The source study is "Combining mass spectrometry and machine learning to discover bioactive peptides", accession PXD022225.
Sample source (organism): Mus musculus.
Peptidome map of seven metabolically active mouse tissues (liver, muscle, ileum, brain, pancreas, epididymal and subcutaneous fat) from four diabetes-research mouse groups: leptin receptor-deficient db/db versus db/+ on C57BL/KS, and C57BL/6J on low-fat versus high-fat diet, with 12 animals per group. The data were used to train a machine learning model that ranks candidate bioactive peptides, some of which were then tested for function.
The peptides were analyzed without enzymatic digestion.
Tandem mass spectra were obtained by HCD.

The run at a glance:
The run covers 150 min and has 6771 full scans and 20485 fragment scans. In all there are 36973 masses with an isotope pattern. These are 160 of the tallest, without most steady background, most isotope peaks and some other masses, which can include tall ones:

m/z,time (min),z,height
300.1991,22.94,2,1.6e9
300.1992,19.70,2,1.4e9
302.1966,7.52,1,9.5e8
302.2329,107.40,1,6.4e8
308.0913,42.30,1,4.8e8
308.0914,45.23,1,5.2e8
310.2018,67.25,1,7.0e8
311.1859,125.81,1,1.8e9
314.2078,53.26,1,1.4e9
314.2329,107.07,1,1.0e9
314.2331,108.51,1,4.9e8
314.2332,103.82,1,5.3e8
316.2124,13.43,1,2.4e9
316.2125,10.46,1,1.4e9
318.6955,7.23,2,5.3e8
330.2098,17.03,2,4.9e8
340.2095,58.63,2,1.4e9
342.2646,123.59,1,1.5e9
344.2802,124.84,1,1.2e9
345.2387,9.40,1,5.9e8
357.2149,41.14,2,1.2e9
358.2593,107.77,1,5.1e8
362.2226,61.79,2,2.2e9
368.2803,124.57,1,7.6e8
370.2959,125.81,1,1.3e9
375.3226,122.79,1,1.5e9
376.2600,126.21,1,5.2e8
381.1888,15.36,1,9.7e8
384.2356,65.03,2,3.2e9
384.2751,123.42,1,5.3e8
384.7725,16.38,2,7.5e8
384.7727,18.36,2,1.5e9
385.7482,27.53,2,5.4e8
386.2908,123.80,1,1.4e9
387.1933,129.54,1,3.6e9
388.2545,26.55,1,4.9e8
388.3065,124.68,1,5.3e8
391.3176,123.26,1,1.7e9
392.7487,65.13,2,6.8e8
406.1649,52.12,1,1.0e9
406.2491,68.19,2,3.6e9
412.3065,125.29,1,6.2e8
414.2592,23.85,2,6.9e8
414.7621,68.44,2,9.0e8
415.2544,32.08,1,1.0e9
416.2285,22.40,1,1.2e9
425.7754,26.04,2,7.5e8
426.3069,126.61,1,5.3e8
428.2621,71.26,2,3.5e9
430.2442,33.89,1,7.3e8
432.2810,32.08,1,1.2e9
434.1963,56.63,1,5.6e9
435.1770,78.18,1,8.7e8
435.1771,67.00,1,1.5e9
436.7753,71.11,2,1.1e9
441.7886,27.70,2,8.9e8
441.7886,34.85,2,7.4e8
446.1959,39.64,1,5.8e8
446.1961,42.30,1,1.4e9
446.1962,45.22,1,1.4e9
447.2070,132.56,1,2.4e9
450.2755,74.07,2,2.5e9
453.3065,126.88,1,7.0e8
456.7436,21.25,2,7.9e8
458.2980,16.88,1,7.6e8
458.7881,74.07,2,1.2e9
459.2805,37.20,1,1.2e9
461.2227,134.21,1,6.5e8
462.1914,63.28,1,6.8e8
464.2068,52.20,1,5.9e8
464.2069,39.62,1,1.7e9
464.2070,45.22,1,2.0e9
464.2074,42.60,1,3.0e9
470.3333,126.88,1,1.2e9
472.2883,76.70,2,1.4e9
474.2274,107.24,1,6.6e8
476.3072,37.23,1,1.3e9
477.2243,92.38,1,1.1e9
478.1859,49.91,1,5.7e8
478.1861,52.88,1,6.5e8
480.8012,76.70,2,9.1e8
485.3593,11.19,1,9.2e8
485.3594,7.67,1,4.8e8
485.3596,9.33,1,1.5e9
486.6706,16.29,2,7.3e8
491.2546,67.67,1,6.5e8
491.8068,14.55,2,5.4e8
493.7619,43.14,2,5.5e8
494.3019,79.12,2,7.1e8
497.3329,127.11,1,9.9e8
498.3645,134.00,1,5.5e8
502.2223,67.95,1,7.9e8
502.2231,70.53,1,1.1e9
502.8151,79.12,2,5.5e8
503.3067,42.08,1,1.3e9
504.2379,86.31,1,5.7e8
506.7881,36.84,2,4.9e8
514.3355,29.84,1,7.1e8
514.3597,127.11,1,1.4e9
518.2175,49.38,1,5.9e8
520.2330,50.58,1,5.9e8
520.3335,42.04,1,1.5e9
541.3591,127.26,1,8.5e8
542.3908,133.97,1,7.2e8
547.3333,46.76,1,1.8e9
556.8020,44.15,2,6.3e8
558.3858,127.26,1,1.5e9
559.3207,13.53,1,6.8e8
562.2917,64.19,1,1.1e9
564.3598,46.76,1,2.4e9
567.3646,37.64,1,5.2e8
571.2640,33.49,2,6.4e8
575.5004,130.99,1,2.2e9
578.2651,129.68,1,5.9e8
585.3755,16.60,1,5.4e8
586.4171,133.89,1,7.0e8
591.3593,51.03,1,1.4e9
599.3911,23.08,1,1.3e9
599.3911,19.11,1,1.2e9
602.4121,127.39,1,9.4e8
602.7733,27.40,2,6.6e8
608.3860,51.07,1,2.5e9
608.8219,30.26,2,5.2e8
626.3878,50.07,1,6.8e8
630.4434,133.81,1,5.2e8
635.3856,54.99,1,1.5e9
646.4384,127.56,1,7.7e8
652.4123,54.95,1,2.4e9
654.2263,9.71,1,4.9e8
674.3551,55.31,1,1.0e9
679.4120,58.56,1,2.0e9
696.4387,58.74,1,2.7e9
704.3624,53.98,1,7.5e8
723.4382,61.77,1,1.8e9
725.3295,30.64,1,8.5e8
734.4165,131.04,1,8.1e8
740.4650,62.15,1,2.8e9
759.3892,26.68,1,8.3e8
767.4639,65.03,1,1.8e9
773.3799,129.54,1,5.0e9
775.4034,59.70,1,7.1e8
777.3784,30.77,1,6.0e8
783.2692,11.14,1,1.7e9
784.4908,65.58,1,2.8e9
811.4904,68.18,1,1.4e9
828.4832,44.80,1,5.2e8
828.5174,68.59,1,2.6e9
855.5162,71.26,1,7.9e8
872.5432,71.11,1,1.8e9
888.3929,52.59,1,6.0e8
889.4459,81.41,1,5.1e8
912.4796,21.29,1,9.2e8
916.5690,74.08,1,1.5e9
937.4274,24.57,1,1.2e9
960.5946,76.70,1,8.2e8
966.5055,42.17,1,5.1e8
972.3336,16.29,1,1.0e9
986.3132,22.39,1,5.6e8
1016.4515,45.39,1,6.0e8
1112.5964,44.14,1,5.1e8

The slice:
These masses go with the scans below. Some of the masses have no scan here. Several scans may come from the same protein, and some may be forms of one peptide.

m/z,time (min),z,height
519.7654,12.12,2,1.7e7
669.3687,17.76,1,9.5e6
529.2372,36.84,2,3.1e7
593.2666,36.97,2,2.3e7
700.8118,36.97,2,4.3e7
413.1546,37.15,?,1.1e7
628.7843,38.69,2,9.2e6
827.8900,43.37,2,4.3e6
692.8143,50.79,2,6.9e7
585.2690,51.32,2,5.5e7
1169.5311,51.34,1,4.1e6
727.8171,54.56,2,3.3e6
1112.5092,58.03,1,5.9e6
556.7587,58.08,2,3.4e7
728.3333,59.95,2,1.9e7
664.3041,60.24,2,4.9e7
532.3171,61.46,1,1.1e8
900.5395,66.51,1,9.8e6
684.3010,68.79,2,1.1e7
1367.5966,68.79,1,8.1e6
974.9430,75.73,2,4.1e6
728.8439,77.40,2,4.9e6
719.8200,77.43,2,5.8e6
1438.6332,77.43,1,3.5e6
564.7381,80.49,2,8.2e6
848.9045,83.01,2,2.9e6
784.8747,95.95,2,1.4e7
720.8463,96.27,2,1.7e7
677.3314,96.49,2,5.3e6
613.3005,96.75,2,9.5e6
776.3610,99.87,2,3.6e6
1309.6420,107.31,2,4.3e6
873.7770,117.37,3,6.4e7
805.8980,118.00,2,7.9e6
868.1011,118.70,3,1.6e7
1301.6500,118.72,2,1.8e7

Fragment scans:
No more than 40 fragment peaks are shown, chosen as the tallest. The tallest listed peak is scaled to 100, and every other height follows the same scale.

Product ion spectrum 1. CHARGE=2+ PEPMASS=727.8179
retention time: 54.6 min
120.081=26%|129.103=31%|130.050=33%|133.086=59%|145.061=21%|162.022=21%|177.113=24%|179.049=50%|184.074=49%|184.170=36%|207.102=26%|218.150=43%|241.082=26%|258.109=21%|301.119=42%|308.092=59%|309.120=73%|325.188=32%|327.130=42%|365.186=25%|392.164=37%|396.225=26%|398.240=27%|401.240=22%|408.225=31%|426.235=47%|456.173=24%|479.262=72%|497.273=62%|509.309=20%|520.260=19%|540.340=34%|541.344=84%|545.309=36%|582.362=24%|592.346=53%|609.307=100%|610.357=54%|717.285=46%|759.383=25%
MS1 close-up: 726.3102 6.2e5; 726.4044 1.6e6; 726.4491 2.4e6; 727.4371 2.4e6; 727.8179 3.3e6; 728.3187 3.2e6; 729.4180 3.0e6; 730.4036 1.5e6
Best hit: [Gln->pyro-Glu]-QSQENFEPFM[Oxidation]KA
Confidence: 99%
Next best: n/a
Peak assignments: 609.31 -> y5; 309.12 -> b3-H2O; 717.29 -> b6; 218.15 -> y2; 327.13 -> b3; 392.16 -> PFM[Oxidation] internal; 545.31 -> y5-CH4SO; 120.08 -> imm. F; 365.19 -> y3; 456.17 -> b4; 520.26 -> PFM[Oxidation]K internal

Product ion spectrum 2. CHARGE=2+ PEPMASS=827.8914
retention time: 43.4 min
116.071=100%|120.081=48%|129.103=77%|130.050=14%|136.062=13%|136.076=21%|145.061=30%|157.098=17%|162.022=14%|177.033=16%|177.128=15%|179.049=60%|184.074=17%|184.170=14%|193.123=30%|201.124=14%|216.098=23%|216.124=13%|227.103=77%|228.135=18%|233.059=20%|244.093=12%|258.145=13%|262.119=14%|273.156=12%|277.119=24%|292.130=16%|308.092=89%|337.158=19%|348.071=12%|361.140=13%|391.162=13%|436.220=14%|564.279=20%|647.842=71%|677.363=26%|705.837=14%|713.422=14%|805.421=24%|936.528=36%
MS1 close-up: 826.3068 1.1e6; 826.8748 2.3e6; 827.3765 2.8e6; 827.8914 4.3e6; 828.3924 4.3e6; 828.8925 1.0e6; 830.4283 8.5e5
Best hit: SGKYQLQSQENFEP
Confidence: 99%
Next best: n/a
Peak assignments: 116.07 -> y1; 227.10 -> y2-H2O; 120.08 -> imm. F; 145.06 -> b2; 677.36 -> b6; 805.42 -> b7; 136.08 -> imm. Y; 564.28 -> b5; 436.22 -> b4; 705.84 -> b12++; 391.16 -> ENF internal; 273.16 -> b3

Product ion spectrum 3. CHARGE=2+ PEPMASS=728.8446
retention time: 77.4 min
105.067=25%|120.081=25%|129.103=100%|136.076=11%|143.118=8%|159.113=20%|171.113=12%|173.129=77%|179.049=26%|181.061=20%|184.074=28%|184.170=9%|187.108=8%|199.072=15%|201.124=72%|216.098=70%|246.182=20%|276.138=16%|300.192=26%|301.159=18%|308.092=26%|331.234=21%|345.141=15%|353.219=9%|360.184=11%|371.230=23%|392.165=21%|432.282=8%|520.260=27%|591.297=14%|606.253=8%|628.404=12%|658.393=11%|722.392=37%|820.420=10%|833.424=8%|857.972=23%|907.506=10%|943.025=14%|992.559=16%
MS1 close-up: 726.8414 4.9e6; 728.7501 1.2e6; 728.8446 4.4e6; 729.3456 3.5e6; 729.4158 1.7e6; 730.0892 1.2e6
Best hit: SQENFEPFM[Oxidation]KAI
Confidence: 90%
Next best: n/a
Peak assignments: 216.10 -> b2; 722.39 -> y6; 520.26 -> PFM[Oxidation]K internal; 120.08 -> imm. F; 392.17 -> PFM[Oxidation] internal; 331.23 -> y3; 345.14 -> b3; 199.07 -> b2-NH3; 591.30 -> PFM[Oxidation]KA internal; 658.39 -> y6-CH4SO; 606.25 -> b5; 833.42 -> y7-H2O
Probably mixed in: TVVAVGSGGKGKSGEIEPVSVKV, charge 3, m/z 728.75; its peaks: 201.12 -> b2; 246.18 -> y2; 300.19 -> b3; 371.23 -> b4; 432.28 -> y4; 628.40 -> y6

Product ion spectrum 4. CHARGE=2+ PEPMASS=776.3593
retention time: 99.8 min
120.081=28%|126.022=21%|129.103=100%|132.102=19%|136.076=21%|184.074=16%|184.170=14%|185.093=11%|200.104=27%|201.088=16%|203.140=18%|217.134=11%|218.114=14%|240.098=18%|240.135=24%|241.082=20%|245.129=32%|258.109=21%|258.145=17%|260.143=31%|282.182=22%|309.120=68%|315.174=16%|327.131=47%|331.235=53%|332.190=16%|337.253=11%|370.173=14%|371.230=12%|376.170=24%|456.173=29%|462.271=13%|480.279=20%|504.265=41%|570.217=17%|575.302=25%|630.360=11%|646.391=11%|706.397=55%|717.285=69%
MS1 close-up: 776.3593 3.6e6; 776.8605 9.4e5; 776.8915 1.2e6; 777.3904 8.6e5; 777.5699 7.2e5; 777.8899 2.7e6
Against scan 1, this peptide measures about 97.08 Da heavier. Shared peaks include scan 1's b3, b4 and b6. Shifted by that mass: that scan's y3 to 462.27 (y4 here), y5 to 706.40 (y6 here).
Best hit: [Gln->pyro-Glu]-QSQENFEPFMKAI
Confidence: 99%
Next best: n/a
Peak assignments: 717.29 -> b6; 309.12 -> b3-H2O; 706.40 -> y6; 331.24 -> y3; 327.13 -> b3; 504.27 -> PFMK internal; 456.17 -> b4; 120.08 -> imm. F; 575.30 -> PFMKA internal; 376.17 -> PFM internal; 132.10 -> y1; 203.14 -> y2; 570.22 -> b5; 462.27 -> y4

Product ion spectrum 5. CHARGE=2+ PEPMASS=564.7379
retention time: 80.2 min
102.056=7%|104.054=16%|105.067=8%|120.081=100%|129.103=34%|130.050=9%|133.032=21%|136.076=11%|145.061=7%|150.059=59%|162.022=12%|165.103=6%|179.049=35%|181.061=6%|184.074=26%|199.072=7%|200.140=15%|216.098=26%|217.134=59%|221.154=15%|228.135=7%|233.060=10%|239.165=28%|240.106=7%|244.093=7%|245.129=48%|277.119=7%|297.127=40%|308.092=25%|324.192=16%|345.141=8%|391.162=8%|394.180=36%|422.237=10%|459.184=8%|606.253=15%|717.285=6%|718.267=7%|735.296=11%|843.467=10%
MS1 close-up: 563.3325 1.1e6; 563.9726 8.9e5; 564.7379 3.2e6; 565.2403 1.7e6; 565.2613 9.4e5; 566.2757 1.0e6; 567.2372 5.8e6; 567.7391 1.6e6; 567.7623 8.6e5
Compared with scan 3, this peptide measures about 328.21 Da lighter. The peaks in common include that scan's b2, b3 and b5. Moved by the same mass: scan 3's y6 to 394.18 (y3 here).
Best hit: SQENFEPFM
Confidence: 99%
Next best: n/a
Peak assignments: 120.08 -> imm. F; 150.06 -> y1; 217.13 -> PF-CO internal; 245.13 -> PF internal; 297.13 -> y2; 394.18 -> y3; 216.10 -> b2; 104.05 -> imm. M; 606.25 -> b5; 735.30 -> b6; 459.18 -> b4; 391.16 -> ENF internal; 345.14 -> b3; 718.27 -> b6-NH3; 102.06 -> imm. E; 277.12 -> FE internal; 199.07 -> b2-NH3; 244.09 -> EN internal; 717.29 -> b6-H2O

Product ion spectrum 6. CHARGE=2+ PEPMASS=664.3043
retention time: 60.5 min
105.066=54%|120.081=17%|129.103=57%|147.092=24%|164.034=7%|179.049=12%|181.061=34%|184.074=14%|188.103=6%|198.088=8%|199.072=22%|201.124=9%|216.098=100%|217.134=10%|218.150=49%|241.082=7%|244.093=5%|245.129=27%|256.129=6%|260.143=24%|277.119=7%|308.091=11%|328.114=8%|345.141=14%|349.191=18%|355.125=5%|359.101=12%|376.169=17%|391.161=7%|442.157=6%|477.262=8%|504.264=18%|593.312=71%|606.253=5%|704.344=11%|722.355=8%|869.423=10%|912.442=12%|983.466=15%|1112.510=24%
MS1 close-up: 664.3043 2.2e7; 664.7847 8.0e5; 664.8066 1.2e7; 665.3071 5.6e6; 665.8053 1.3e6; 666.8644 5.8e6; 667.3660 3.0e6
Relative to scan 5, this peptide measures about 199.13 Da heavier. Shared peaks include scan 5's b2, b3 and b5. Moved by the same mass: that scan's y1 to 349.19 (y3 here), y3 to 593.31 (y5 here).
Best hit: SQENFEPFMKA
Confidence: 99%
Next best: n/a
Peak assignments: 216.10 -> b2; 593.31 -> y5; 218.15 -> y2; 245.13 -> PF internal; 1112.51 -> y9; 260.14 -> MK internal; 199.07 -> b2-NH3; 349.19 -> y3; 504.26 -> PFMK internal; 120.08 -> imm. F; 376.17 -> PFM internal; 983.47 -> y8; 345.14 -> b3; 704.34 -> y6-H2O; 217.13 -> PF-CO internal; 869.42 -> y7; 201.12 -> y2-NH3; 198.09 -> b2-H2O; 722.36 -> y6; 328.11 -> b3-NH3; 277.12 -> FE internal; 391.16 -> ENF internal; 442.16 -> b4-NH3; 188.10 -> a2; 244.09 -> EN internal; 606.25 -> b5

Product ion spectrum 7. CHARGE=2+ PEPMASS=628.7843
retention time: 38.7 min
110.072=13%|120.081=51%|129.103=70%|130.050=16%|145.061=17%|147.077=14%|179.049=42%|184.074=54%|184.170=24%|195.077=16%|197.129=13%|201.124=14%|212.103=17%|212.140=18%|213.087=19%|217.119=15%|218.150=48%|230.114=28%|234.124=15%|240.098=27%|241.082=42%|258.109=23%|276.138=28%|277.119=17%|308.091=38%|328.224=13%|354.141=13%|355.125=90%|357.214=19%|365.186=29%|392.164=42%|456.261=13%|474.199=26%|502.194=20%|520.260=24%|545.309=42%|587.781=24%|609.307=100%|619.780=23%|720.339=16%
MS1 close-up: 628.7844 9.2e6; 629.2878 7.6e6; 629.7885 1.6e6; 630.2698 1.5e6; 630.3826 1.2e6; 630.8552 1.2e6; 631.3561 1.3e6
Relative to scan 1, the neutral mass is about 198.07 Da lighter. Shared peaks include scan 1's y2, y3 and y5. Moved by the same mass: scan 1's b4 to 258.11 (b2 here).
Best hit: QENFEPFM[Oxidation]KA
Confidence: 90%
Next best: n/a
Peak assignments: 609.31 -> y5; 355.13 -> b3-NH3; 120.08 -> imm. F; 218.15 -> y2; 241.08 -> b2-NH3; 545.31 -> y5-CH4SO; 392.16 -> PFM[Oxidation] internal; 365.19 -> y3; 276.14 -> M[Oxidation]K internal; 230.11 -> a2; 240.10 -> b2-H2O; 520.26 -> PFM[Oxidation]K internal; 619.78 -> precursor-H2O++; 258.11 -> b2; 502.19 -> b4-NH3; 277.12 -> FE internal; 720.34 -> y6-H2O; 201.12 -> y2-NH3; 354.14 -> b3-H2O

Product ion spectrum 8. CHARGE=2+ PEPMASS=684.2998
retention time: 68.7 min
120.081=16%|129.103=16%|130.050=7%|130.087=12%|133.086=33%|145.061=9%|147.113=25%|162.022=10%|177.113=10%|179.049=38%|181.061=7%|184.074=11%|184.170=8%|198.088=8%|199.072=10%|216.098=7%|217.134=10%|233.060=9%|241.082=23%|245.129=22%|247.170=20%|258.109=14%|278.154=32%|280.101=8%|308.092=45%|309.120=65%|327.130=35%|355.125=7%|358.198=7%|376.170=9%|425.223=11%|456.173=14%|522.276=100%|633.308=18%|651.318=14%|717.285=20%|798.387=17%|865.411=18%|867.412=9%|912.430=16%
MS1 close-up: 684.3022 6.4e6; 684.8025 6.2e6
Against scan 4, this peptide measures about 184.12 Da lighter. Shared peaks include scan 4's b3, b4 and b6. Moved by the same mass: scan 4's y3 to 147.11 (y1 here), y4 to 278.15 (y2 here), y6 to 522.28 (y4 here).
Best hit: [Gln->pyro-Glu]-QSQENFEPFMK
Confidence: 99%
Next best: n/a
Peak assignments: 522.28 -> y4; 309.12 -> b3-H2O; 327.13 -> b3; 278.15 -> y2; 147.11 -> y1; 245.13 -> PF internal; 717.29 -> b6; 633.31 -> y5-H2O; 798.39 -> y6; 912.43 -> y7; 120.08 -> imm. F; 129.10 -> y1-H2O; 456.17 -> b4; 651.32 -> y5; 258.11 -> QE internal; 130.09 -> y1-NH3; 425.22 -> y3; 199.07 -> b2; 217.13 -> PF-CO internal; 376.17 -> PFM internal; 198.09 -> SQ-H2O internal; 216.10 -> SQ internal; 181.06 -> b2-H2O

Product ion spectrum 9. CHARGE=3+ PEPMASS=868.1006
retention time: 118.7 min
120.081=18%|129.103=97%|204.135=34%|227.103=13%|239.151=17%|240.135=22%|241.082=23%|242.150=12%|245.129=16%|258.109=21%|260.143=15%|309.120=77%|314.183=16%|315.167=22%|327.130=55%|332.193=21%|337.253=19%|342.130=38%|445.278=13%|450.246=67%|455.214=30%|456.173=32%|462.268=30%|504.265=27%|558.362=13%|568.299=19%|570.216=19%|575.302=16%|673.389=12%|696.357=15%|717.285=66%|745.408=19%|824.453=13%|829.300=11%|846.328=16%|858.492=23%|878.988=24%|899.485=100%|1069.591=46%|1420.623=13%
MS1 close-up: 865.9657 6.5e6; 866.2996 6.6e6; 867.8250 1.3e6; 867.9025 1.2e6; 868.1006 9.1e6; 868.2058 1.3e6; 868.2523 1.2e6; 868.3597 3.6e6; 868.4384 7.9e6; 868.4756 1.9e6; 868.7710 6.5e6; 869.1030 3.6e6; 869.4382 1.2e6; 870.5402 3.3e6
Compared with scan 4, this peptide measures about 1050.58 Da heavier. The peaks in common include that scan's b3, b4, b5 and b6.
Best hit: [Gln->pyro-Glu]-QSQENFEPFMKAIGLPEDLIQKG
Confidence: 99%
Next best: n/a
Peak assignments: 899.49 -> y8; 309.12 -> b3-H2O; 450.25 -> y8++; 717.29 -> b6; 327.13 -> b3; 1069.59 -> y10; 342.13 -> PED internal; 204.14 -> y2; 456.17 -> b4; 455.21 -> LPED internal; 504.27 -> PFMK internal; 878.99 -> y16++; 315.17 -> y3-NH3; 258.11 -> QE internal; 332.19 -> y3; 570.22 -> b5; 568.30 -> PEDLI internal; 120.08 -> imm. F; 575.30 -> PFMKA internal; 245.13 -> PF internal; 314.18 -> y3-H2O; 846.33 -> b7; 260.14 -> MK internal; 696.36 -> PEDLIQ internal; 227.10 -> EP internal; 558.36 -> y5; 445.28 -> y4; 1420.62 -> b12; 242.15 -> IQ internal; 673.39 -> y6; 829.30 -> b7-NH3

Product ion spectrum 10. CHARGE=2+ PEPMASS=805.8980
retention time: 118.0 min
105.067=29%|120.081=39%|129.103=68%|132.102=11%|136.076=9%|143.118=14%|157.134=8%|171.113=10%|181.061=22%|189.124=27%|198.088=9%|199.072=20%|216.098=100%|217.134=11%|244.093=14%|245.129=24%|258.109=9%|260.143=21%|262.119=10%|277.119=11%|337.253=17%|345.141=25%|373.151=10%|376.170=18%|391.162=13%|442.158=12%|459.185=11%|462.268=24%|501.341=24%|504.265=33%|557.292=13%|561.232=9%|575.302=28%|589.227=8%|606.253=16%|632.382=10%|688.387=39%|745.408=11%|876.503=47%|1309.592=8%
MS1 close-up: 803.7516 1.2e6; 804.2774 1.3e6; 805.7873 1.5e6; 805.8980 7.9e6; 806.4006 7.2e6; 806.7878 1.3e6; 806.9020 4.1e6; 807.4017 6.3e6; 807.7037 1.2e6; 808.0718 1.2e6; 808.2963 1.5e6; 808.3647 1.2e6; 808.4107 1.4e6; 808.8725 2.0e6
Relative to scan 6, this peptide measures about 283.19 Da heavier. Recurring here: scan 6's b2, b3 and b5. Moved by the same mass: that scan's y2 to 501.34 (y5 here), y3 to 632.38 (y6 here), y5 to 876.50 (y8 here).
Best hit: SQENFEPFMKAIGL
Confidence: 99%
Next best: n/a
Peak assignments: 216.10 -> b2; 876.50 -> y8; 688.39 -> PFMKAI internal; 120.08 -> imm. F; 504.27 -> PFMK internal; 575.30 -> PFMKA internal; 189.12 -> y2; 345.14 -> b3; 245.13 -> PF internal; 501.34 -> y5; 260.14 -> MK internal; 199.07 -> b2-NH3; 376.17 -> PFM internal; 606.25 -> b5; 244.09 -> EN internal; 391.16 -> ENF internal; 442.16 -> b4-NH3; 277.12 -> FE internal; 217.13 -> PF-CO internal; 132.10 -> y1; 459.19 -> b4; 171.11 -> y2-H2O; 262.12 -> NF internal; 373.15 -> ENF-H2O internal; 632.38 -> y6; 258.11 -> QE internal; 198.09 -> b2-H2O; 589.23 -> b5-NH3; 1309.59 -> b11

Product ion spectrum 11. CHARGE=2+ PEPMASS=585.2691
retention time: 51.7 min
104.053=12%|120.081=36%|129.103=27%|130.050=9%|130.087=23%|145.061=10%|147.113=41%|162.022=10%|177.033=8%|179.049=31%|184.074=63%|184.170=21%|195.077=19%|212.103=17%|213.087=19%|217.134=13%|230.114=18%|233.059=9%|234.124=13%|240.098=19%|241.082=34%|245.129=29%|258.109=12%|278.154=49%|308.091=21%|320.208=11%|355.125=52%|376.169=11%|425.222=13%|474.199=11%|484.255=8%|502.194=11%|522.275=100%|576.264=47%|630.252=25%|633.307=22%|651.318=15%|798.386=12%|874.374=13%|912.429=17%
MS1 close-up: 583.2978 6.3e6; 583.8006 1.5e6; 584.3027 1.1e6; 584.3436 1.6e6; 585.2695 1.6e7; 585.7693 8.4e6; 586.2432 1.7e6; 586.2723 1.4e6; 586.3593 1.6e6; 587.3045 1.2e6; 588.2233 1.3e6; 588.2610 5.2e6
Compared with scan 7, the neutral mass is about 87.03 Da lighter. Recurring here: that scan's b2. Shifted by that mass: that scan's y3 to 278.15 (y2 here), y5 to 522.28 (y4 here).
Best hit: QENFEPFMK
Confidence: 99%
Next best: n/a
Peak assignments: 522.28 -> y4; 355.13 -> b3-NH3; 278.15 -> y2; 576.26 -> precursor-H2O++; 147.11 -> y1; 120.08 -> imm. F; 241.08 -> b2-NH3; 245.13 -> PF internal; 129.10 -> y1-H2O; 630.25 -> b5-H2O; 130.09 -> y1-NH3; 633.31 -> y5-H2O; 240.10 -> b2-H2O; 230.11 -> a2; 912.43 -> y7; 651.32 -> y5; 874.37 -> b7-H2O; 217.13 -> PF-CO internal; 425.22 -> y3; 104.05 -> imm. M; 798.39 -> y6; 258.11 -> b2; 376.17 -> PFM internal; 502.19 -> b4-NH3

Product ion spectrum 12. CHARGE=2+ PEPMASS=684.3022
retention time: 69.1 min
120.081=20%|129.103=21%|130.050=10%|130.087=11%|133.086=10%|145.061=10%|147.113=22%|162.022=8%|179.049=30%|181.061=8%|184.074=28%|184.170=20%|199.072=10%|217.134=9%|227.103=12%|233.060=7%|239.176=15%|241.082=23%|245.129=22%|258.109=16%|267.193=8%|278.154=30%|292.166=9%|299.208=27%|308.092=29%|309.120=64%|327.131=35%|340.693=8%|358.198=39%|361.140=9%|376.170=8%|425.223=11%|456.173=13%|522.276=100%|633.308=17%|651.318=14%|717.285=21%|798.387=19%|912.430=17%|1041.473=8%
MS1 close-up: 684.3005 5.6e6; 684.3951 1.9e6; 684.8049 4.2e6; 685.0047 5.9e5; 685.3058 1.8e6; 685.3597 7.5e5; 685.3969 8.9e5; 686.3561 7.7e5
The same precursor as scan 8 and at about the same time. Shared peaks include that scan's b6, y1, y2, y3, y4, y5, y6 and y7.
Best hit: [Gln->pyro-Glu]-QSQENFEPFMK
Confidence: 99%
Next best: n/a
Peak assignments: 522.28 -> y4; 309.12 -> b3-H2O; 327.13 -> b3; 278.15 -> y2; 147.11 -> y1; 245.13 -> PF internal; 717.29 -> b6; 129.10 -> y1-H2O; 120.08 -> imm. F; 798.39 -> y6; 912.43 -> y7; 633.31 -> y5-H2O; 258.11 -> QE internal; 651.32 -> y5; 456.17 -> b4; 227.10 -> EP internal; 130.09 -> y1-NH3; 425.22 -> y3; 199.07 -> b2; 217.13 -> PF-CO internal; 181.06 -> b2-H2O; 376.17 -> PFM internal; 1041.47 -> y8

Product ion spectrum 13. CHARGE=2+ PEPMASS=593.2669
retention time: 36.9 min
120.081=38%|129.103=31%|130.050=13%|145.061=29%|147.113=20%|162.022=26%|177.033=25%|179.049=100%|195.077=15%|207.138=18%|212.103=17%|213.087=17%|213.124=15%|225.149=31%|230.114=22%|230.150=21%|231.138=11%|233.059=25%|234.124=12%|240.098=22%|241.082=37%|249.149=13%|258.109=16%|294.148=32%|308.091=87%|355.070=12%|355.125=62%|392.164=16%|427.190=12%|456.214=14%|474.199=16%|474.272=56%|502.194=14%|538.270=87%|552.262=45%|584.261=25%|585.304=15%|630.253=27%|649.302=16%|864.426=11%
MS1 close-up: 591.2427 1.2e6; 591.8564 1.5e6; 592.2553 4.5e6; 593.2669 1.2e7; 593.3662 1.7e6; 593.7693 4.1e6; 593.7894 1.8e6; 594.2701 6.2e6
Relative to scan 11, the neutral mass is about 16.00 Da heavier. The peaks in common include that scan's b2 and y1. Moved by the same mass: that scan's y2 to 294.15, y4 to 538.27.
Best hit: QENFEPFM[Oxidation]K
Confidence: 99%
Next best: n/a
Peak assignments: 538.27 -> y4; 355.13 -> b3-NH3; 474.27 -> y4-CH4SO; 120.08 -> imm. F; 241.08 -> b2-NH3; 294.15 -> y2; 129.10 -> y1-H2O; 630.25 -> b5-H2O; 584.26 -> precursor-H2O++; 230.11 -> a2; 240.10 -> b2-H2O; 230.15 -> y2-CH4SO; 147.11 -> y1; 649.30 -> y5-H2O; 392.16 -> PFM[Oxidation] internal; 258.11 -> b2; 502.19 -> b4-NH3; 864.43 -> y7-CH4SO

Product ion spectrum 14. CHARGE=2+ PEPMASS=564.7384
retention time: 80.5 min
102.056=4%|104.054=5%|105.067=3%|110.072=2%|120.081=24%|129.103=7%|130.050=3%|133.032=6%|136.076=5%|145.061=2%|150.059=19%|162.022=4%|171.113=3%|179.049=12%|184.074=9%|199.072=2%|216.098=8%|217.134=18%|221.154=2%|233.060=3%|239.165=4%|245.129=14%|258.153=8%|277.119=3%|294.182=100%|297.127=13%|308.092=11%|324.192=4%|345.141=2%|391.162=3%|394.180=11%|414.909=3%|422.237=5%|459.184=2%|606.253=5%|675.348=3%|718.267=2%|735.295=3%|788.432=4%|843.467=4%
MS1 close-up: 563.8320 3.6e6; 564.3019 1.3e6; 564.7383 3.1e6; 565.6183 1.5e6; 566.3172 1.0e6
Same precursor as scan 5 and at about the same time. Shared peaks include scan 5's b2, b3, b4, b5, b6, y1, y2 and y3.
Best hit: SQENFEPFM
Confidence: 99%
Next best: n/a
Peak assignments: 120.08 -> imm. F; 150.06 -> y1; 297.13 -> y2; 394.18 -> y3; 216.10 -> b2; 104.05 -> imm. M; 606.25 -> b5; 102.06 -> imm. E; 735.30 -> b6; 391.16 -> ENF internal; 345.14 -> b3; 199.07 -> b2-NH3; 718.27 -> b6-NH3; 459.18 -> b4

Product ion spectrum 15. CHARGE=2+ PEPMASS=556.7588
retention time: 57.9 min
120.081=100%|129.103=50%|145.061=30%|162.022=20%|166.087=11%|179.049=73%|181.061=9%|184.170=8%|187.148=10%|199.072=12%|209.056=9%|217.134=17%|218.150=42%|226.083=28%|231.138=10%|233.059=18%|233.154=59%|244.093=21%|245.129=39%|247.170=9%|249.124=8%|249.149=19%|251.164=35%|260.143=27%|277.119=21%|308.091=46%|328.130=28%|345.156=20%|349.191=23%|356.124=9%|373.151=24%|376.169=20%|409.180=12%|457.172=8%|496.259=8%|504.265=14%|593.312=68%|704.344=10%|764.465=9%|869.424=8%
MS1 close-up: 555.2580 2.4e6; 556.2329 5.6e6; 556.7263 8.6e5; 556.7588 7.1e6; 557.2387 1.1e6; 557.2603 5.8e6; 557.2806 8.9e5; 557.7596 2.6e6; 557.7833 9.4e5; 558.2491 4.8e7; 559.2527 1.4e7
Relative to scan 6, the neutral mass is about 215.09 Da lighter. Shared peaks include that scan's y2, y3, y5 and y7.
Best hit: ENFEPFMKA
Confidence: 99%
Next best: n/a
Peak assignments: 120.08 -> imm. F; 593.31 -> y5; 218.15 -> y2; 226.08 -> b2-H2O; 373.15 -> b3-H2O; 349.19 -> y3; 244.09 -> b2; 376.17 -> PFM internal; 504.27 -> PFMK internal; 704.34 -> y6-H2O; 496.26 -> y4; 869.42 -> y7

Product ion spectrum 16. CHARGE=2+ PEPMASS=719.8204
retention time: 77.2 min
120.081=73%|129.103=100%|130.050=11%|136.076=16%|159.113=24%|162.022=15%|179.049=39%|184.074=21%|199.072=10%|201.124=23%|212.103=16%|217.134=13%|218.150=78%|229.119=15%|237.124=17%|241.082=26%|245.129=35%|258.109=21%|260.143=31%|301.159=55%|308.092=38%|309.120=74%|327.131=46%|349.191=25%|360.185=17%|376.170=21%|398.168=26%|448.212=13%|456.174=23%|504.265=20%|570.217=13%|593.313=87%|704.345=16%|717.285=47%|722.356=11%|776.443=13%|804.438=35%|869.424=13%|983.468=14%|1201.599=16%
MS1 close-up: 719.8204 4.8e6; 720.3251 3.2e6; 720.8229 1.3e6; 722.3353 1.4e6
Compared with scan 1, the neutral mass is about 16.00 Da lighter. The peaks in common include scan 1's b3, b4, b6 and y2. Moved by the same mass: scan 1's y3 to 349.19, y5 to 593.31.
Best hit: [Gln->pyro-Glu]-QSQENFEPFMKA
Confidence: 99%
Next best: n/a
Peak assignments: 593.31 -> y5; 218.15 -> y2; 309.12 -> b3-H2O; 120.08 -> imm. F; 717.29 -> b6; 327.13 -> b3; 245.13 -> PF internal; 260.14 -> MK internal; 349.19 -> y3; 456.17 -> b4; 201.12 -> y2-NH3; 258.11 -> QE internal; 376.17 -> PFM internal; 504.27 -> PFMK internal; 704.35 -> y6-H2O; 983.47 -> y8; 217.13 -> PF-CO internal; 869.42 -> y7; 570.22 -> b5; 722.36 -> y6; 199.07 -> b2

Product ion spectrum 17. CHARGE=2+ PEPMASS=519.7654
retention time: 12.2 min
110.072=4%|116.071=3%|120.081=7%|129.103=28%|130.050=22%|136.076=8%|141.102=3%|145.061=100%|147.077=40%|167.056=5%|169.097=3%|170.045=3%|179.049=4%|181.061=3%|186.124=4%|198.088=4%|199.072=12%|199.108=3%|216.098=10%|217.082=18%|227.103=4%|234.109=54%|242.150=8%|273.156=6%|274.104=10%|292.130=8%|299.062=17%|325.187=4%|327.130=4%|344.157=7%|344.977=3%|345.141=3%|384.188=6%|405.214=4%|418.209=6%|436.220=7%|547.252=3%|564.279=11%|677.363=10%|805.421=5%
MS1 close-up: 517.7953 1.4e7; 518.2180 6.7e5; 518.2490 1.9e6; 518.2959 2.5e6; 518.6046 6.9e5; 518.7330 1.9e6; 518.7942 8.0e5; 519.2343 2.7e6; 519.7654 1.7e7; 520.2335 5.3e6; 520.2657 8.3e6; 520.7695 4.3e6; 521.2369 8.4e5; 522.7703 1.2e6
Against scan 2, this peptide measures about 616.25 Da lighter. Recurring here: scan 2's b2, b3, b4, b5, b6 and b7.
Best hit: SGKYQLQSQ
Confidence: 99%
Next best: n/a
Peak assignments: 145.06 -> b2; 234.11 -> y2; 147.08 -> y1; 130.05 -> y1-NH3; 217.08 -> y2-NH3; 564.28 -> b5; 216.10 -> y2-H2O; 677.36 -> b6; 136.08 -> imm. Y; 242.15 -> QL internal; 292.13 -> YQ internal; 344.16 -> y3-H2O; 436.22 -> b4; 418.21 -> b4-H2O; 273.16 -> b3; 805.42 -> b7; 405.21 -> YQL internal; 186.12 -> GK internal; 345.14 -> y3-NH3; 547.25 -> b5-NH3

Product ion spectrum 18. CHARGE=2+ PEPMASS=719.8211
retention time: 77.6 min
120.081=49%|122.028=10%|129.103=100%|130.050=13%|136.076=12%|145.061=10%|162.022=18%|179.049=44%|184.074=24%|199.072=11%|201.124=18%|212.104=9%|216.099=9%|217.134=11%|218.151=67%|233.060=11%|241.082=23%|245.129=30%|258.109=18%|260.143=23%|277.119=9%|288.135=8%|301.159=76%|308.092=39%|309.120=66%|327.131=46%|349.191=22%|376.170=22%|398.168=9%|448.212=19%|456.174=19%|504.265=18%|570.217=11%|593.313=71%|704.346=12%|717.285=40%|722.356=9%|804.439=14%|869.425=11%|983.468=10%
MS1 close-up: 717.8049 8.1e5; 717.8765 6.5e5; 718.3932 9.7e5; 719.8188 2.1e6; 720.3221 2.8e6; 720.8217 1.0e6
The same precursor as scan 16 and at about the same time. Shared peaks include scan 16's b5, b6, y2, y3, y5, y6, y7 and y8.
Best hit: [Gln->pyro-Glu]-QSQENFEPFMKA
Confidence: 99%
Next best: n/a
Peak assignments: 593.31 -> y5; 218.15 -> y2; 309.12 -> b3-H2O; 120.08 -> imm. F; 327.13 -> b3; 717.29 -> b6; 245.13 -> PF internal; 260.14 -> MK internal; 376.17 -> PFM internal; 349.19 -> y3; 456.17 -> b4; 201.12 -> y2-NH3; 258.11 -> QE internal; 504.27 -> PFMK internal; 704.35 -> y6-H2O; 199.07 -> b2; 869.43 -> y7; 570.22 -> b5; 217.13 -> PF-CO internal; 983.47 -> y8; 216.10 -> SQ internal; 722.36 -> y6; 277.12 -> FE internal

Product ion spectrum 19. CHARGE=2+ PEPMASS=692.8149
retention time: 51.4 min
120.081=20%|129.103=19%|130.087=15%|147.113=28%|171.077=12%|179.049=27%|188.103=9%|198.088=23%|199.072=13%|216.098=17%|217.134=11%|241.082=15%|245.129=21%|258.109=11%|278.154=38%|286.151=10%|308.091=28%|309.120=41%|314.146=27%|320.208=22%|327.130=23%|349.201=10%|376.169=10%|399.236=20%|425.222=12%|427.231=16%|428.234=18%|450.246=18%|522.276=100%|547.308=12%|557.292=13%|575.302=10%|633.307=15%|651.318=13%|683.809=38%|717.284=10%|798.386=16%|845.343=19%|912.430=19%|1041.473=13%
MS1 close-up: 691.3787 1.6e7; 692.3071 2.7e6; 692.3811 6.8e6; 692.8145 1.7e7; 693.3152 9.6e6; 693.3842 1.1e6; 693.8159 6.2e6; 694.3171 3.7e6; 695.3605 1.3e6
Relative to scan 12, the neutral mass is about 17.03 Da heavier. Recurring here: that scan's y1, y2, y3, y4, y5, y6, y7 and y8. Moved by the same mass: scan 12's b2 to 216.10.
Best hit: QSQENFEPFMK
Confidence: 99%
Next best: n/a
Peak assignments: 522.28 -> y4; 278.15 -> y2; 683.81 -> precursor-H2O++; 147.11 -> y1; 327.13 -> b3-NH3; 198.09 -> b2-H2O; 245.13 -> PF internal; 120.08 -> imm. F; 129.10 -> y1-H2O; 845.34 -> b7-H2O; 912.43 -> y7; 216.10 -> b2; 798.39 -> y6; 130.09 -> y1-NH3; 633.31 -> y5-H2O; 651.32 -> y5; 199.07 -> b2-NH3; 1041.47 -> y8; 425.22 -> y3; 258.11 -> QE internal; 217.13 -> PF-CO internal; 717.28 -> b6-NH3; 376.17 -> PFM internal; 188.10 -> a2

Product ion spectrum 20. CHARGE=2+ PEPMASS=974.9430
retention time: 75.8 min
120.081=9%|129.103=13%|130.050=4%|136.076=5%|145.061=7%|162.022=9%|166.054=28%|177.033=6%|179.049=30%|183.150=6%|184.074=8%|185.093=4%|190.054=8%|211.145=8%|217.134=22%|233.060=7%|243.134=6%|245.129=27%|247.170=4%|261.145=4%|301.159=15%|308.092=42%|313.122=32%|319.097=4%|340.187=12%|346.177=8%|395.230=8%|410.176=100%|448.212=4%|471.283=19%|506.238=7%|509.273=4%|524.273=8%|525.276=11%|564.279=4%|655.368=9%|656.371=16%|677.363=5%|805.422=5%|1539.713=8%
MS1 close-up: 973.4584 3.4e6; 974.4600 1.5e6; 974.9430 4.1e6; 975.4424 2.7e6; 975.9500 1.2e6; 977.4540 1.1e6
Against scan 2, the neutral mass is about 294.10 Da heavier. Recurring here: scan 2's b2, b5, b6 and b7. Moved by the same mass: that scan's y1 to 410.18 (y3 here).
Best hit: SGKYQLQSQENFEPFM[Oxidation]
Confidence: 90%
Next best: n/a
Peak assignments: 410.18 -> y3; 313.12 -> y2; 166.05 -> y1; 120.08 -> imm. F; 1539.71 -> b13; 346.18 -> y3-CH4SO; 145.06 -> b2; 136.08 -> imm. Y; 677.36 -> b6; 805.42 -> b7; 564.28 -> b5

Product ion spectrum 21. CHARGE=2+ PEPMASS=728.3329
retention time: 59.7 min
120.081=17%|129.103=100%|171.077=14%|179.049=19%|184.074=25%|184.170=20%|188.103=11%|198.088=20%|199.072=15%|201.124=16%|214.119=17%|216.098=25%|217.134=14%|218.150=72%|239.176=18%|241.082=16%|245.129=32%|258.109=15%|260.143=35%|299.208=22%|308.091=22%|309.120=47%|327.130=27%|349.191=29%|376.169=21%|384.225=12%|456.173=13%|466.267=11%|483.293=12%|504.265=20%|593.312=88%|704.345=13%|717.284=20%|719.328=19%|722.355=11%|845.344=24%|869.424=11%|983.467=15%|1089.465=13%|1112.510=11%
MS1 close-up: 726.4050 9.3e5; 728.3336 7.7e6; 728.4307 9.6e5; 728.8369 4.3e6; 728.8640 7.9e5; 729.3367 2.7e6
Relative to scan 18, this peptide measures about 17.02 Da heavier. The peaks in common include scan 18's y2, y3, y5, y6, y7 and y8. Shifted by that mass: scan 18's b2 to 216.10.
Best hit: QSQENFEPFMKA
Confidence: 99%
Next best: n/a
Peak assignments: 593.31 -> y5; 218.15 -> y2; 260.14 -> MK internal; 245.13 -> PF internal; 349.19 -> y3; 327.13 -> b3-NH3; 216.10 -> b2; 845.34 -> b7-H2O; 376.17 -> PFM internal; 717.28 -> b6-NH3; 198.09 -> b2-H2O; 504.27 -> PFMK internal; 719.33 -> precursor-H2O++; 120.08 -> imm. F; 201.12 -> y2-NH3; 983.47 -> y8; 258.11 -> QE internal; 199.07 -> b2-NH3; 217.13 -> PF-CO internal; 704.35 -> y6-H2O; 456.17 -> b4-NH3; 1089.47 -> b9-H2O; 1112.51 -> y9; 869.42 -> y7; 188.10 -> a2; 722.36 -> y6

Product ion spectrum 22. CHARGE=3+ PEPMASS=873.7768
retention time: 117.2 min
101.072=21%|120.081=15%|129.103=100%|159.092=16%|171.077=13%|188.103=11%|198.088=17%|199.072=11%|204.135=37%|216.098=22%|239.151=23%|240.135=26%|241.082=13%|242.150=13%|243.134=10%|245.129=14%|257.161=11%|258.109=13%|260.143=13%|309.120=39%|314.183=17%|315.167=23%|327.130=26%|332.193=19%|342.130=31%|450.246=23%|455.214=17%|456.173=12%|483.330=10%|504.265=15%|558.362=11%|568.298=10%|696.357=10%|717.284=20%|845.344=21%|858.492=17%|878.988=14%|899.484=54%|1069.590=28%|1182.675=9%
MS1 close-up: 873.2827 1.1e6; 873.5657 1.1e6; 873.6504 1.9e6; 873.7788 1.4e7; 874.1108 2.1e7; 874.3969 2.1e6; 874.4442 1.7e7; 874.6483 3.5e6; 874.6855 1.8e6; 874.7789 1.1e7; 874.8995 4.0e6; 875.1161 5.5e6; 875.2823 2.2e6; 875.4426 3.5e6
Relative to scan 9, this peptide measures about 17.03 Da heavier. Shared peaks include that scan's y2, y3, y5, y8, y8++, y10 and y16++.
Best hit: QSQENFEPFMKAIGLPEDLIQKG
Confidence: 90%
Next best: n/a
Peak assignments: 899.48 -> y8; 204.14 -> y2; 342.13 -> PED internal; 1069.59 -> y10; 327.13 -> b3-NH3; 315.17 -> y3-NH3; 450.25 -> y8++; 216.10 -> b2; 101.07 -> a1; 845.34 -> b7-H2O; 717.28 -> b6-NH3; 332.19 -> y3; 314.18 -> y3-H2O; 455.21 -> LPED internal; 198.09 -> b2-H2O; 120.08 -> imm. F; 504.27 -> PFMK internal; 878.99 -> y16++; 245.13 -> PF internal; 260.14 -> MK internal; 258.11 -> QE internal; 242.15 -> IQ internal; 456.17 -> b4-NH3; 558.36 -> y5; 188.10 -> a2; 257.16 -> QK internal; 199.07 -> b2-NH3; 568.30 -> PEDLI internal; 483.33 -> LIQK internal; 696.36 -> PEDLIQ internal; 1182.68 -> y11

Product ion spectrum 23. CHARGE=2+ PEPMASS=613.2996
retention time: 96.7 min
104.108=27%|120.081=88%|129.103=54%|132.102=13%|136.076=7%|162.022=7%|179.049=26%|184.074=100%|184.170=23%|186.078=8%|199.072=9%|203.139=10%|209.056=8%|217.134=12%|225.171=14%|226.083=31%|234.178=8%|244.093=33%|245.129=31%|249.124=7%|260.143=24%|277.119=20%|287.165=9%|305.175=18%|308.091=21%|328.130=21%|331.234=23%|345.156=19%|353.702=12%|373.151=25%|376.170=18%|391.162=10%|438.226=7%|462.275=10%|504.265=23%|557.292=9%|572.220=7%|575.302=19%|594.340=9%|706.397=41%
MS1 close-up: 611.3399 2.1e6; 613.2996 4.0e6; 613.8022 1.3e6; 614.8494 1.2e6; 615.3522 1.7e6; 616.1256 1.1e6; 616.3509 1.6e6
Compared with scan 15, this peptide measures about 113.08 Da heavier. Shared peaks include scan 15's b2. Moved by the same mass: scan 15's y2 to 331.23 (y3 here), y3 to 462.28 (y4 here), y5 to 706.40 (y6 here).
Best hit: ENFEPFMKAI
Confidence: 99%
Next best: n/a
Peak assignments: 120.08 -> imm. F; 706.40 -> y6; 244.09 -> b2; 226.08 -> b2-H2O; 373.15 -> b3-H2O; 331.23 -> y3; 504.27 -> PFMK internal; 575.30 -> PFMKA internal; 376.17 -> PFM internal; 305.18 -> y5++; 132.10 -> y1; 353.70 -> y6++; 391.16 -> b3; 462.28 -> y4; 203.14 -> y2

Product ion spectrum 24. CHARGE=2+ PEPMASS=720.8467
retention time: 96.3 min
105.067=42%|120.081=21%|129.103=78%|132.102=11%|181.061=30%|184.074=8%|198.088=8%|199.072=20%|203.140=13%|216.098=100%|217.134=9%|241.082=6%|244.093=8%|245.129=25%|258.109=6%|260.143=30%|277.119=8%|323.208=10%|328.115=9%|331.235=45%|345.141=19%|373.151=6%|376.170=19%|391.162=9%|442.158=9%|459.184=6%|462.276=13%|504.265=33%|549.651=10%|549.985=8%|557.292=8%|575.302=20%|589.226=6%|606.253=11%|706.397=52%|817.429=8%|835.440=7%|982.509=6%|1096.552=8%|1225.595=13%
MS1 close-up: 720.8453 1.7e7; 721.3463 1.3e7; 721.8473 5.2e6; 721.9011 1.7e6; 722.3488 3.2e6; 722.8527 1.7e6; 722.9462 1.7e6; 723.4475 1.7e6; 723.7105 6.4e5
Relative to scan 3, this peptide measures about 16.00 Da lighter. Recurring here: that scan's b2, b3, b5 and y3. Shifted by that mass: scan 3's y6 to 706.40.
Best hit: SQENFEPFMKAI
Confidence: 99%
Next best: n/a
Peak assignments: 216.10 -> b2; 706.40 -> y6; 331.24 -> y3; 504.27 -> PFMK internal; 260.14 -> MK internal; 245.13 -> PF internal; 120.08 -> imm. F; 575.30 -> PFMKA internal; 199.07 -> b2-NH3; 376.17 -> PFM internal; 345.14 -> b3; 203.14 -> y2; 462.28 -> y4; 1225.60 -> y10; 132.10 -> y1; 606.25 -> b5; 217.13 -> PF-CO internal; 328.12 -> b3-NH3; 442.16 -> b4-NH3; 391.16 -> ENF internal; 198.09 -> b2-H2O; 817.43 -> y7-H2O; 277.12 -> FE internal; 1096.55 -> y9; 244.09 -> EN internal; 835.44 -> y7; 459.18 -> b4; 373.15 -> ENF-H2O internal; 589.23 -> b5-NH3; 258.11 -> QE internal; 982.51 -> y8

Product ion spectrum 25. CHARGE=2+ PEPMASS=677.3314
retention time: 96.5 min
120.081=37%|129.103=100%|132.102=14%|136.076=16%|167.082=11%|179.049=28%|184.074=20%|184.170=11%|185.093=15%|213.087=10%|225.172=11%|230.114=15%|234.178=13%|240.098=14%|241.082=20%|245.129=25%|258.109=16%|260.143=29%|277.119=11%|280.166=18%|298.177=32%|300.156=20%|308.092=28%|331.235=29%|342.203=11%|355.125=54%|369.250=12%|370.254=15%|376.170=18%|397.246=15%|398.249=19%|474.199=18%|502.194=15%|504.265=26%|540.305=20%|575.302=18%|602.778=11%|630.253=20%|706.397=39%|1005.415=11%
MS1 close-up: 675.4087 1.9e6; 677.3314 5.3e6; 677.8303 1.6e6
Against scan 24, this peptide measures about 87.03 Da lighter. The peaks in common include that scan's y1, y3 and y6. Shifted by that mass: scan 24's b3 to 258.11 (b2 here).
Best hit: QENFEPFMKAI
Confidence: 90%
Next best: n/a
Peak assignments: 355.13 -> b3-NH3; 706.40 -> y6; 120.08 -> imm. F; 331.24 -> y3; 504.27 -> PFMK internal; 241.08 -> b2-NH3; 630.25 -> b5-H2O; 376.17 -> PFM internal; 575.30 -> PFMKA internal; 258.11 -> b2; 502.19 -> b4-NH3; 230.11 -> a2; 240.10 -> b2-H2O; 132.10 -> y1; 602.78 -> b10-H2O++; 1005.42 -> b8-H2O

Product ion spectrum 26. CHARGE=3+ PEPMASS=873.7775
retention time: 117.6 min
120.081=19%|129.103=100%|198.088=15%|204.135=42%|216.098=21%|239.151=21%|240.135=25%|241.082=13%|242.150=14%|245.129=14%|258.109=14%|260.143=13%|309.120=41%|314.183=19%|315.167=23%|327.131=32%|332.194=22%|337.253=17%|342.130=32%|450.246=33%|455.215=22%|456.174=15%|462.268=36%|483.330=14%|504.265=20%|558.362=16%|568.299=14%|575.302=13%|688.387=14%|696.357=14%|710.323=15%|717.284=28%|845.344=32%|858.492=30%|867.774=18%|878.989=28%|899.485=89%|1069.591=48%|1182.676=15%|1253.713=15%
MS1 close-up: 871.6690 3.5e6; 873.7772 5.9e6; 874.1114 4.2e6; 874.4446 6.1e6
Same precursor as scan 22 and at about the same time. Recurring here: that scan's y2, y3, y5, y8, y8++, y10, y11 and y16++.
Best hit: QSQENFEPFMKAIGLPEDLIQKG
Confidence: 90%
Next best: n/a
Peak assignments: 899.49 -> y8; 1069.59 -> y10; 204.14 -> y2; 450.25 -> y8++; 327.13 -> b3-NH3; 342.13 -> PED internal; 845.34 -> b7-H2O; 878.99 -> y16++; 717.28 -> b6-NH3; 315.17 -> y3-NH3; 455.22 -> LPED internal; 332.19 -> y3; 216.10 -> b2; 504.27 -> PFMK internal; 314.18 -> y3-H2O; 120.08 -> imm. F; 867.77 -> precursor-H2O+++; 558.36 -> y5; 710.32 -> b12-H2O++; 1253.71 -> y12; 456.17 -> b4-NH3; 198.09 -> b2-H2O; 1182.68 -> y11; 483.33 -> LIQK internal; 245.13 -> PF internal; 568.30 -> PEDLI internal; 696.36 -> PEDLIQ internal; 688.39 -> PFMKAI internal; 242.15 -> IQ internal; 258.11 -> QE internal; 260.14 -> MK internal; 575.30 -> PFMKA internal

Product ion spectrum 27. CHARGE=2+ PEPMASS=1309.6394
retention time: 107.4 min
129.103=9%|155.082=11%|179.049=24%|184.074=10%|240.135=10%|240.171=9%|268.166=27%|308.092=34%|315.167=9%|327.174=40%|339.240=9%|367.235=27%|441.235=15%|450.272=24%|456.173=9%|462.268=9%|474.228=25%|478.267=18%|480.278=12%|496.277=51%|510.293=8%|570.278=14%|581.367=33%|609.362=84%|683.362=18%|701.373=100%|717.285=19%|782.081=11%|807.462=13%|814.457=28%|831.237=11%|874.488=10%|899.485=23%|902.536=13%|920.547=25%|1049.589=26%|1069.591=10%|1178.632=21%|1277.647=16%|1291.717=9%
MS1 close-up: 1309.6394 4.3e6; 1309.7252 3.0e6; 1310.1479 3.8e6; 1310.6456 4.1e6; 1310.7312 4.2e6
Compared with scan 9, the neutral mass is about 15.98 Da heavier. The peaks in common include scan 9's b4, b6, y8 and y10.
Best hit: [Gln->pyro-Glu]-QSQENFEPFM[Oxidation]KAIGLPEDLIQKG
Confidence: 60%
Next best: n/a
Peak assignments: 899.49 -> y8; 717.29 -> b6; 1277.65 -> precursor-CH4SO++; 1069.59 -> y10; 315.17 -> y3-NH3; 456.17 -> b4

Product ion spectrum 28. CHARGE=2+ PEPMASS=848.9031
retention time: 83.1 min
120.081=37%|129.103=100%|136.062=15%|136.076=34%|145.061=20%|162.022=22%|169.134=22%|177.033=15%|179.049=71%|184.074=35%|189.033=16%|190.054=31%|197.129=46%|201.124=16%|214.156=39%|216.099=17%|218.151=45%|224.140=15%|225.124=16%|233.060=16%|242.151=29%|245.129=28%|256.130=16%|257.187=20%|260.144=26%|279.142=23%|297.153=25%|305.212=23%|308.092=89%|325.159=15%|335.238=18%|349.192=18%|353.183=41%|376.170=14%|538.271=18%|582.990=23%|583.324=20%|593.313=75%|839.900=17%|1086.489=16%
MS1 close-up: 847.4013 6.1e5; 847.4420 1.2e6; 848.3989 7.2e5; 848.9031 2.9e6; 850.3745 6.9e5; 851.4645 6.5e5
Compared with scan 21, this peptide measures about 241.14 Da heavier. Recurring here: scan 21's y2, y3 and y5.
Best hit: QLQSQENFEPFMKA
Confidence: 90%
Next best: n/a
Peak assignments: 593.31 -> y5; 218.15 -> y2; 353.18 -> b3-NH3; 214.16 -> a2; 120.08 -> imm. F; 242.15 -> b2; 349.19 -> y3; 839.90 -> precursor-H2O++; 201.12 -> y2-NH3; 225.12 -> b2-NH3; 1086.49 -> b9-H2O; 224.14 -> b2-H2O; 376.17 -> PFM internal

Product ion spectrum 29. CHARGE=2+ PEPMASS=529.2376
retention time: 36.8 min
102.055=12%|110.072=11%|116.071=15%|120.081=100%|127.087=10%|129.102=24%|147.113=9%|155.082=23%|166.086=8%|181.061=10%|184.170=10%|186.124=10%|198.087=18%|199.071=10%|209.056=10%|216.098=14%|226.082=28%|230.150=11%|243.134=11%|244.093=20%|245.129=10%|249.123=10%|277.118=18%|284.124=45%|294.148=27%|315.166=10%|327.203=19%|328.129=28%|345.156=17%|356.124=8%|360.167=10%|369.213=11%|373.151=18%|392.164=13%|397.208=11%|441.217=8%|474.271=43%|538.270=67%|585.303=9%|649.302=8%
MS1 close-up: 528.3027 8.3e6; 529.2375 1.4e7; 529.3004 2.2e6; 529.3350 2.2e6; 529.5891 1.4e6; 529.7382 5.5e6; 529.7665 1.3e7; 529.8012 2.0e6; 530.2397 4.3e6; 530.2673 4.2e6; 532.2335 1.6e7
Compared with scan 13, the neutral mass is about 128.06 Da lighter. The peaks in common include that scan's y1, y2 and y4.
Best hit: ENFEPFM[Oxidation]K
Confidence: 99%
Next best: n/a
Peak assignments: 120.08 -> imm. F; 538.27 -> y4; 474.27 -> y4-CH4SO; 226.08 -> b2-H2O; 294.15 -> y2; 129.10 -> y1-H2O; 244.09 -> b2; 373.15 -> b3-H2O; 277.12 -> y2-NH3; 216.10 -> a2; 392.16 -> PFM[Oxidation] internal; 102.06 -> a1; 230.15 -> y2-CH4SO; 245.13 -> PF internal; 147.11 -> y1; 649.30 -> y5-H2O; 441.22 -> y3

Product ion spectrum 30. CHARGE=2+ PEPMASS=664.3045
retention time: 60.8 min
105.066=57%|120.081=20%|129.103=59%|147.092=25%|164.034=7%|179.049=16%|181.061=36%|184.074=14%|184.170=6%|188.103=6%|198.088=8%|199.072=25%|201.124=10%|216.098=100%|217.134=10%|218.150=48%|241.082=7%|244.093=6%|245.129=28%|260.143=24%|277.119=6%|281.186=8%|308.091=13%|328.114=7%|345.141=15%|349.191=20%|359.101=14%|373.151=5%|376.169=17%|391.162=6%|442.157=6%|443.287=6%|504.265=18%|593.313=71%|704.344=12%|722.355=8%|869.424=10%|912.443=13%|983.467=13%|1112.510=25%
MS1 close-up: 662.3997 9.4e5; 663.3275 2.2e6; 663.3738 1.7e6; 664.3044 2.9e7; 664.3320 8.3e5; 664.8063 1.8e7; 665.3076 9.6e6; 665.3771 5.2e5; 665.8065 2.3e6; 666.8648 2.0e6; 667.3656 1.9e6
Same precursor as scan 6 and at about the same time. Shared peaks include that scan's b3, y2, y3, y5, y6, y7, y8 and y9.
Best hit: SQENFEPFMKA
Confidence: 99%
Next best: n/a
Peak assignments: 216.10 -> b2; 593.31 -> y5; 218.15 -> y2; 245.13 -> PF internal; 199.07 -> b2-NH3; 1112.51 -> y9; 260.14 -> MK internal; 349.19 -> y3; 120.08 -> imm. F; 504.27 -> PFMK internal; 376.17 -> PFM internal; 345.14 -> b3; 983.47 -> y8; 704.34 -> y6-H2O; 869.42 -> y7; 201.12 -> y2-NH3; 217.13 -> PF-CO internal; 198.09 -> b2-H2O; 722.36 -> y6; 328.11 -> b3-NH3; 391.16 -> ENF internal; 277.12 -> FE internal; 188.10 -> a2; 244.09 -> EN internal; 442.16 -> b4-NH3; 373.15 -> ENF-H2O internal

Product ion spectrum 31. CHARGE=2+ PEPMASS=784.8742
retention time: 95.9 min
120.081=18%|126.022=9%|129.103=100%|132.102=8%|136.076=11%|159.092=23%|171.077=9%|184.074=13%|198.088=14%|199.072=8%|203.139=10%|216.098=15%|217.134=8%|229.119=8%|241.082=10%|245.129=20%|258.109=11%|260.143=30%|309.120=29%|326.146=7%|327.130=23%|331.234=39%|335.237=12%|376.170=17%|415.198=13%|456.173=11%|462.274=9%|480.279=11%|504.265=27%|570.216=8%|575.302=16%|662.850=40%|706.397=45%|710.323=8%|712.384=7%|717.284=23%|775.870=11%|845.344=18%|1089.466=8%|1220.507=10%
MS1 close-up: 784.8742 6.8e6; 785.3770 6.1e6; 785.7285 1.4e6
Compared with scan 4, this peptide measures about 17.03 Da heavier. The peaks in common include scan 4's y1, y2, y3, y4 and y6.
Best hit: QSQENFEPFMKAI
Confidence: 99%
Next best: n/a
Peak assignments: 706.40 -> y6; 331.23 -> y3; 260.14 -> MK internal; 504.27 -> PFMK internal; 327.13 -> b3-NH3; 717.28 -> b6-NH3; 245.13 -> PF internal; 845.34 -> b7-H2O; 120.08 -> imm. F; 376.17 -> PFM internal; 575.30 -> PFMKA internal; 216.10 -> b2; 198.09 -> b2-H2O; 456.17 -> b4-NH3; 258.11 -> QE internal; 775.87 -> precursor-H2O++; 1220.51 -> b10-H2O; 203.14 -> y2; 462.27 -> y4; 570.22 -> b5-NH3; 710.32 -> b12-H2O++; 132.10 -> y1; 217.13 -> PF-CO internal; 199.07 -> b2-NH3; 1089.47 -> b9-H2O; 326.15 -> b3-H2O

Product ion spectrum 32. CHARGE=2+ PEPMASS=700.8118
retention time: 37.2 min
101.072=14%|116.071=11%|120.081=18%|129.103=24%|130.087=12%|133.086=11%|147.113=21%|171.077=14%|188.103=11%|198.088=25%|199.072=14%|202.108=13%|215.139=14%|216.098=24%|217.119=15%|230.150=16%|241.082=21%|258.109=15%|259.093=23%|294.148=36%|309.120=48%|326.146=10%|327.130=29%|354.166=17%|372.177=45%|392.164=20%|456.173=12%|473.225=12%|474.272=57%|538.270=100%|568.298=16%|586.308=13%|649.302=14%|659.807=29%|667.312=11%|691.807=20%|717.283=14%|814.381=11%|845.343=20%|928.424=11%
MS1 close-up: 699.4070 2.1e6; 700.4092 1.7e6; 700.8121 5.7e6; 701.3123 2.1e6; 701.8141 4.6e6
Relative to scan 19, this peptide measures about 15.99 Da heavier. Recurring here: that scan's b2 and y1. Shifted by that mass: that scan's y2 to 294.15, y4 to 538.27, y5 to 667.31, y6 to 814.38, y7 to 928.42.
Best hit: QSQENFEPFM[Oxidation]K
Confidence: 99%
Next best: n/a
Peak assignments: 538.27 -> y4; 474.27 -> y4-CH4SO; 294.15 -> y2; 327.13 -> b3-NH3; 198.09 -> b2-H2O; 129.10 -> y1-H2O; 216.10 -> b2; 147.11 -> y1; 392.16 -> PFM[Oxidation] internal; 691.81 -> precursor-H2O++; 845.34 -> b7-H2O; 120.08 -> imm. F; 230.15 -> y2-CH4SO; 258.11 -> QE internal; 199.07 -> b2-NH3; 717.28 -> b6-NH3; 649.30 -> y5-H2O; 101.07 -> a1; 130.09 -> y1-NH3; 456.17 -> b4-NH3; 928.42 -> y7; 188.10 -> a2; 667.31 -> y5; 814.38 -> y6; 326.15 -> b3-H2O

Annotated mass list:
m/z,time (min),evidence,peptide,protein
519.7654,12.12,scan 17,SGKYQLQSQ,Fabp1
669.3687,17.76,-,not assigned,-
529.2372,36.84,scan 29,ENFEPFM[Oxidation]K,Fabp1
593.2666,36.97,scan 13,QENFEPFM[Oxidation]K,Fabp1
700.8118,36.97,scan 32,QSQENFEPFM[Oxidation]K,Fabp1
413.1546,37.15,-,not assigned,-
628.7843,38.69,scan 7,QENFEPFM[Oxidation]KA,Fabp1
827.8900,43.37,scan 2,SGKYQLQSQENFEP,Fabp1
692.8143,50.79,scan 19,QSQENFEPFMK,Fabp1
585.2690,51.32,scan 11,QENFEPFMK,Fabp1
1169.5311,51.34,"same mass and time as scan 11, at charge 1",QENFEPFMK,Fabp1
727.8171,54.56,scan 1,[Gln->pyro-Glu]-QSQENFEPFM[Oxidation]KA,Fabp1
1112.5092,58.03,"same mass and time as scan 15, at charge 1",ENFEPFMKA,Fabp1
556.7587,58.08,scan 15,ENFEPFMKA,Fabp1
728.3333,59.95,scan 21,QSQENFEPFMKA,Fabp1
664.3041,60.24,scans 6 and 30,SQENFEPFMKA,Fabp1
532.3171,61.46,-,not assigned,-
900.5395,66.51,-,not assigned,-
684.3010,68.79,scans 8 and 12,[Gln->pyro-Glu]-QSQENFEPFMK,Fabp1
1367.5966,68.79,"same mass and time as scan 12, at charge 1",[Gln->pyro-Glu]-QSQENFEPFMK,Fabp1
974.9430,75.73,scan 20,SGKYQLQSQENFEPFM[Oxidation],Fabp1
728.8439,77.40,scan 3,SQENFEPFM[Oxidation]KAI,Fabp1
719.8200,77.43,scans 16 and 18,[Gln->pyro-Glu]-QSQENFEPFMKA,Fabp1
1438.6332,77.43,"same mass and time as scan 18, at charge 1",[Gln->pyro-Glu]-QSQENFEPFMKA,Fabp1
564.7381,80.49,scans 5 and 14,SQENFEPFM,Fabp1
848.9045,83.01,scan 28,QLQSQENFEPFMKA,Fabp1
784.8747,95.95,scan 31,QSQENFEPFMKAI,Fabp1
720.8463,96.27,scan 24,SQENFEPFMKAI,Fabp1
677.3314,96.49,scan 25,QENFEPFMKAI,Fabp1
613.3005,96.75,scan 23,ENFEPFMKAI,Fabp1
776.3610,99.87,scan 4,[Gln->pyro-Glu]-QSQENFEPFMKAI,Fabp1
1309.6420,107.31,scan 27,[Gln->pyro-Glu]-QSQENFEPFM[Oxidation]KAIGLPEDLIQKG (uncertain),"Fabp1, if the peptide is right"
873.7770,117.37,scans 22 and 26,QSQENFEPFMKAIGLPEDLIQKG,Fabp1
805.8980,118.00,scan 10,SQENFEPFMKAIGL,Fabp1
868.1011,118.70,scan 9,[Gln->pyro-Glu]-QSQENFEPFMKAIGLPEDLIQKG,Fabp1
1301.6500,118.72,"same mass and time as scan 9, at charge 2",[Gln->pyro-Glu]-QSQENFEPFMKAIGLPEDLIQKG,Fabp1

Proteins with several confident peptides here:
- Scans 1, 2, 3, 4, 5, 6, 7, 8, 9, 10, 11, 12, 13, 14, 15, 16, 17, 18, 19, 20, 21, 22, 23, 24, 25, 26, 28, 29, 30, 31 and 32: 18 peptides of Fatty acid-binding protein, liver (Fabp1, P12710). These scans cover residues 4-32 of its 127 residues. Scan 27 may belong here too.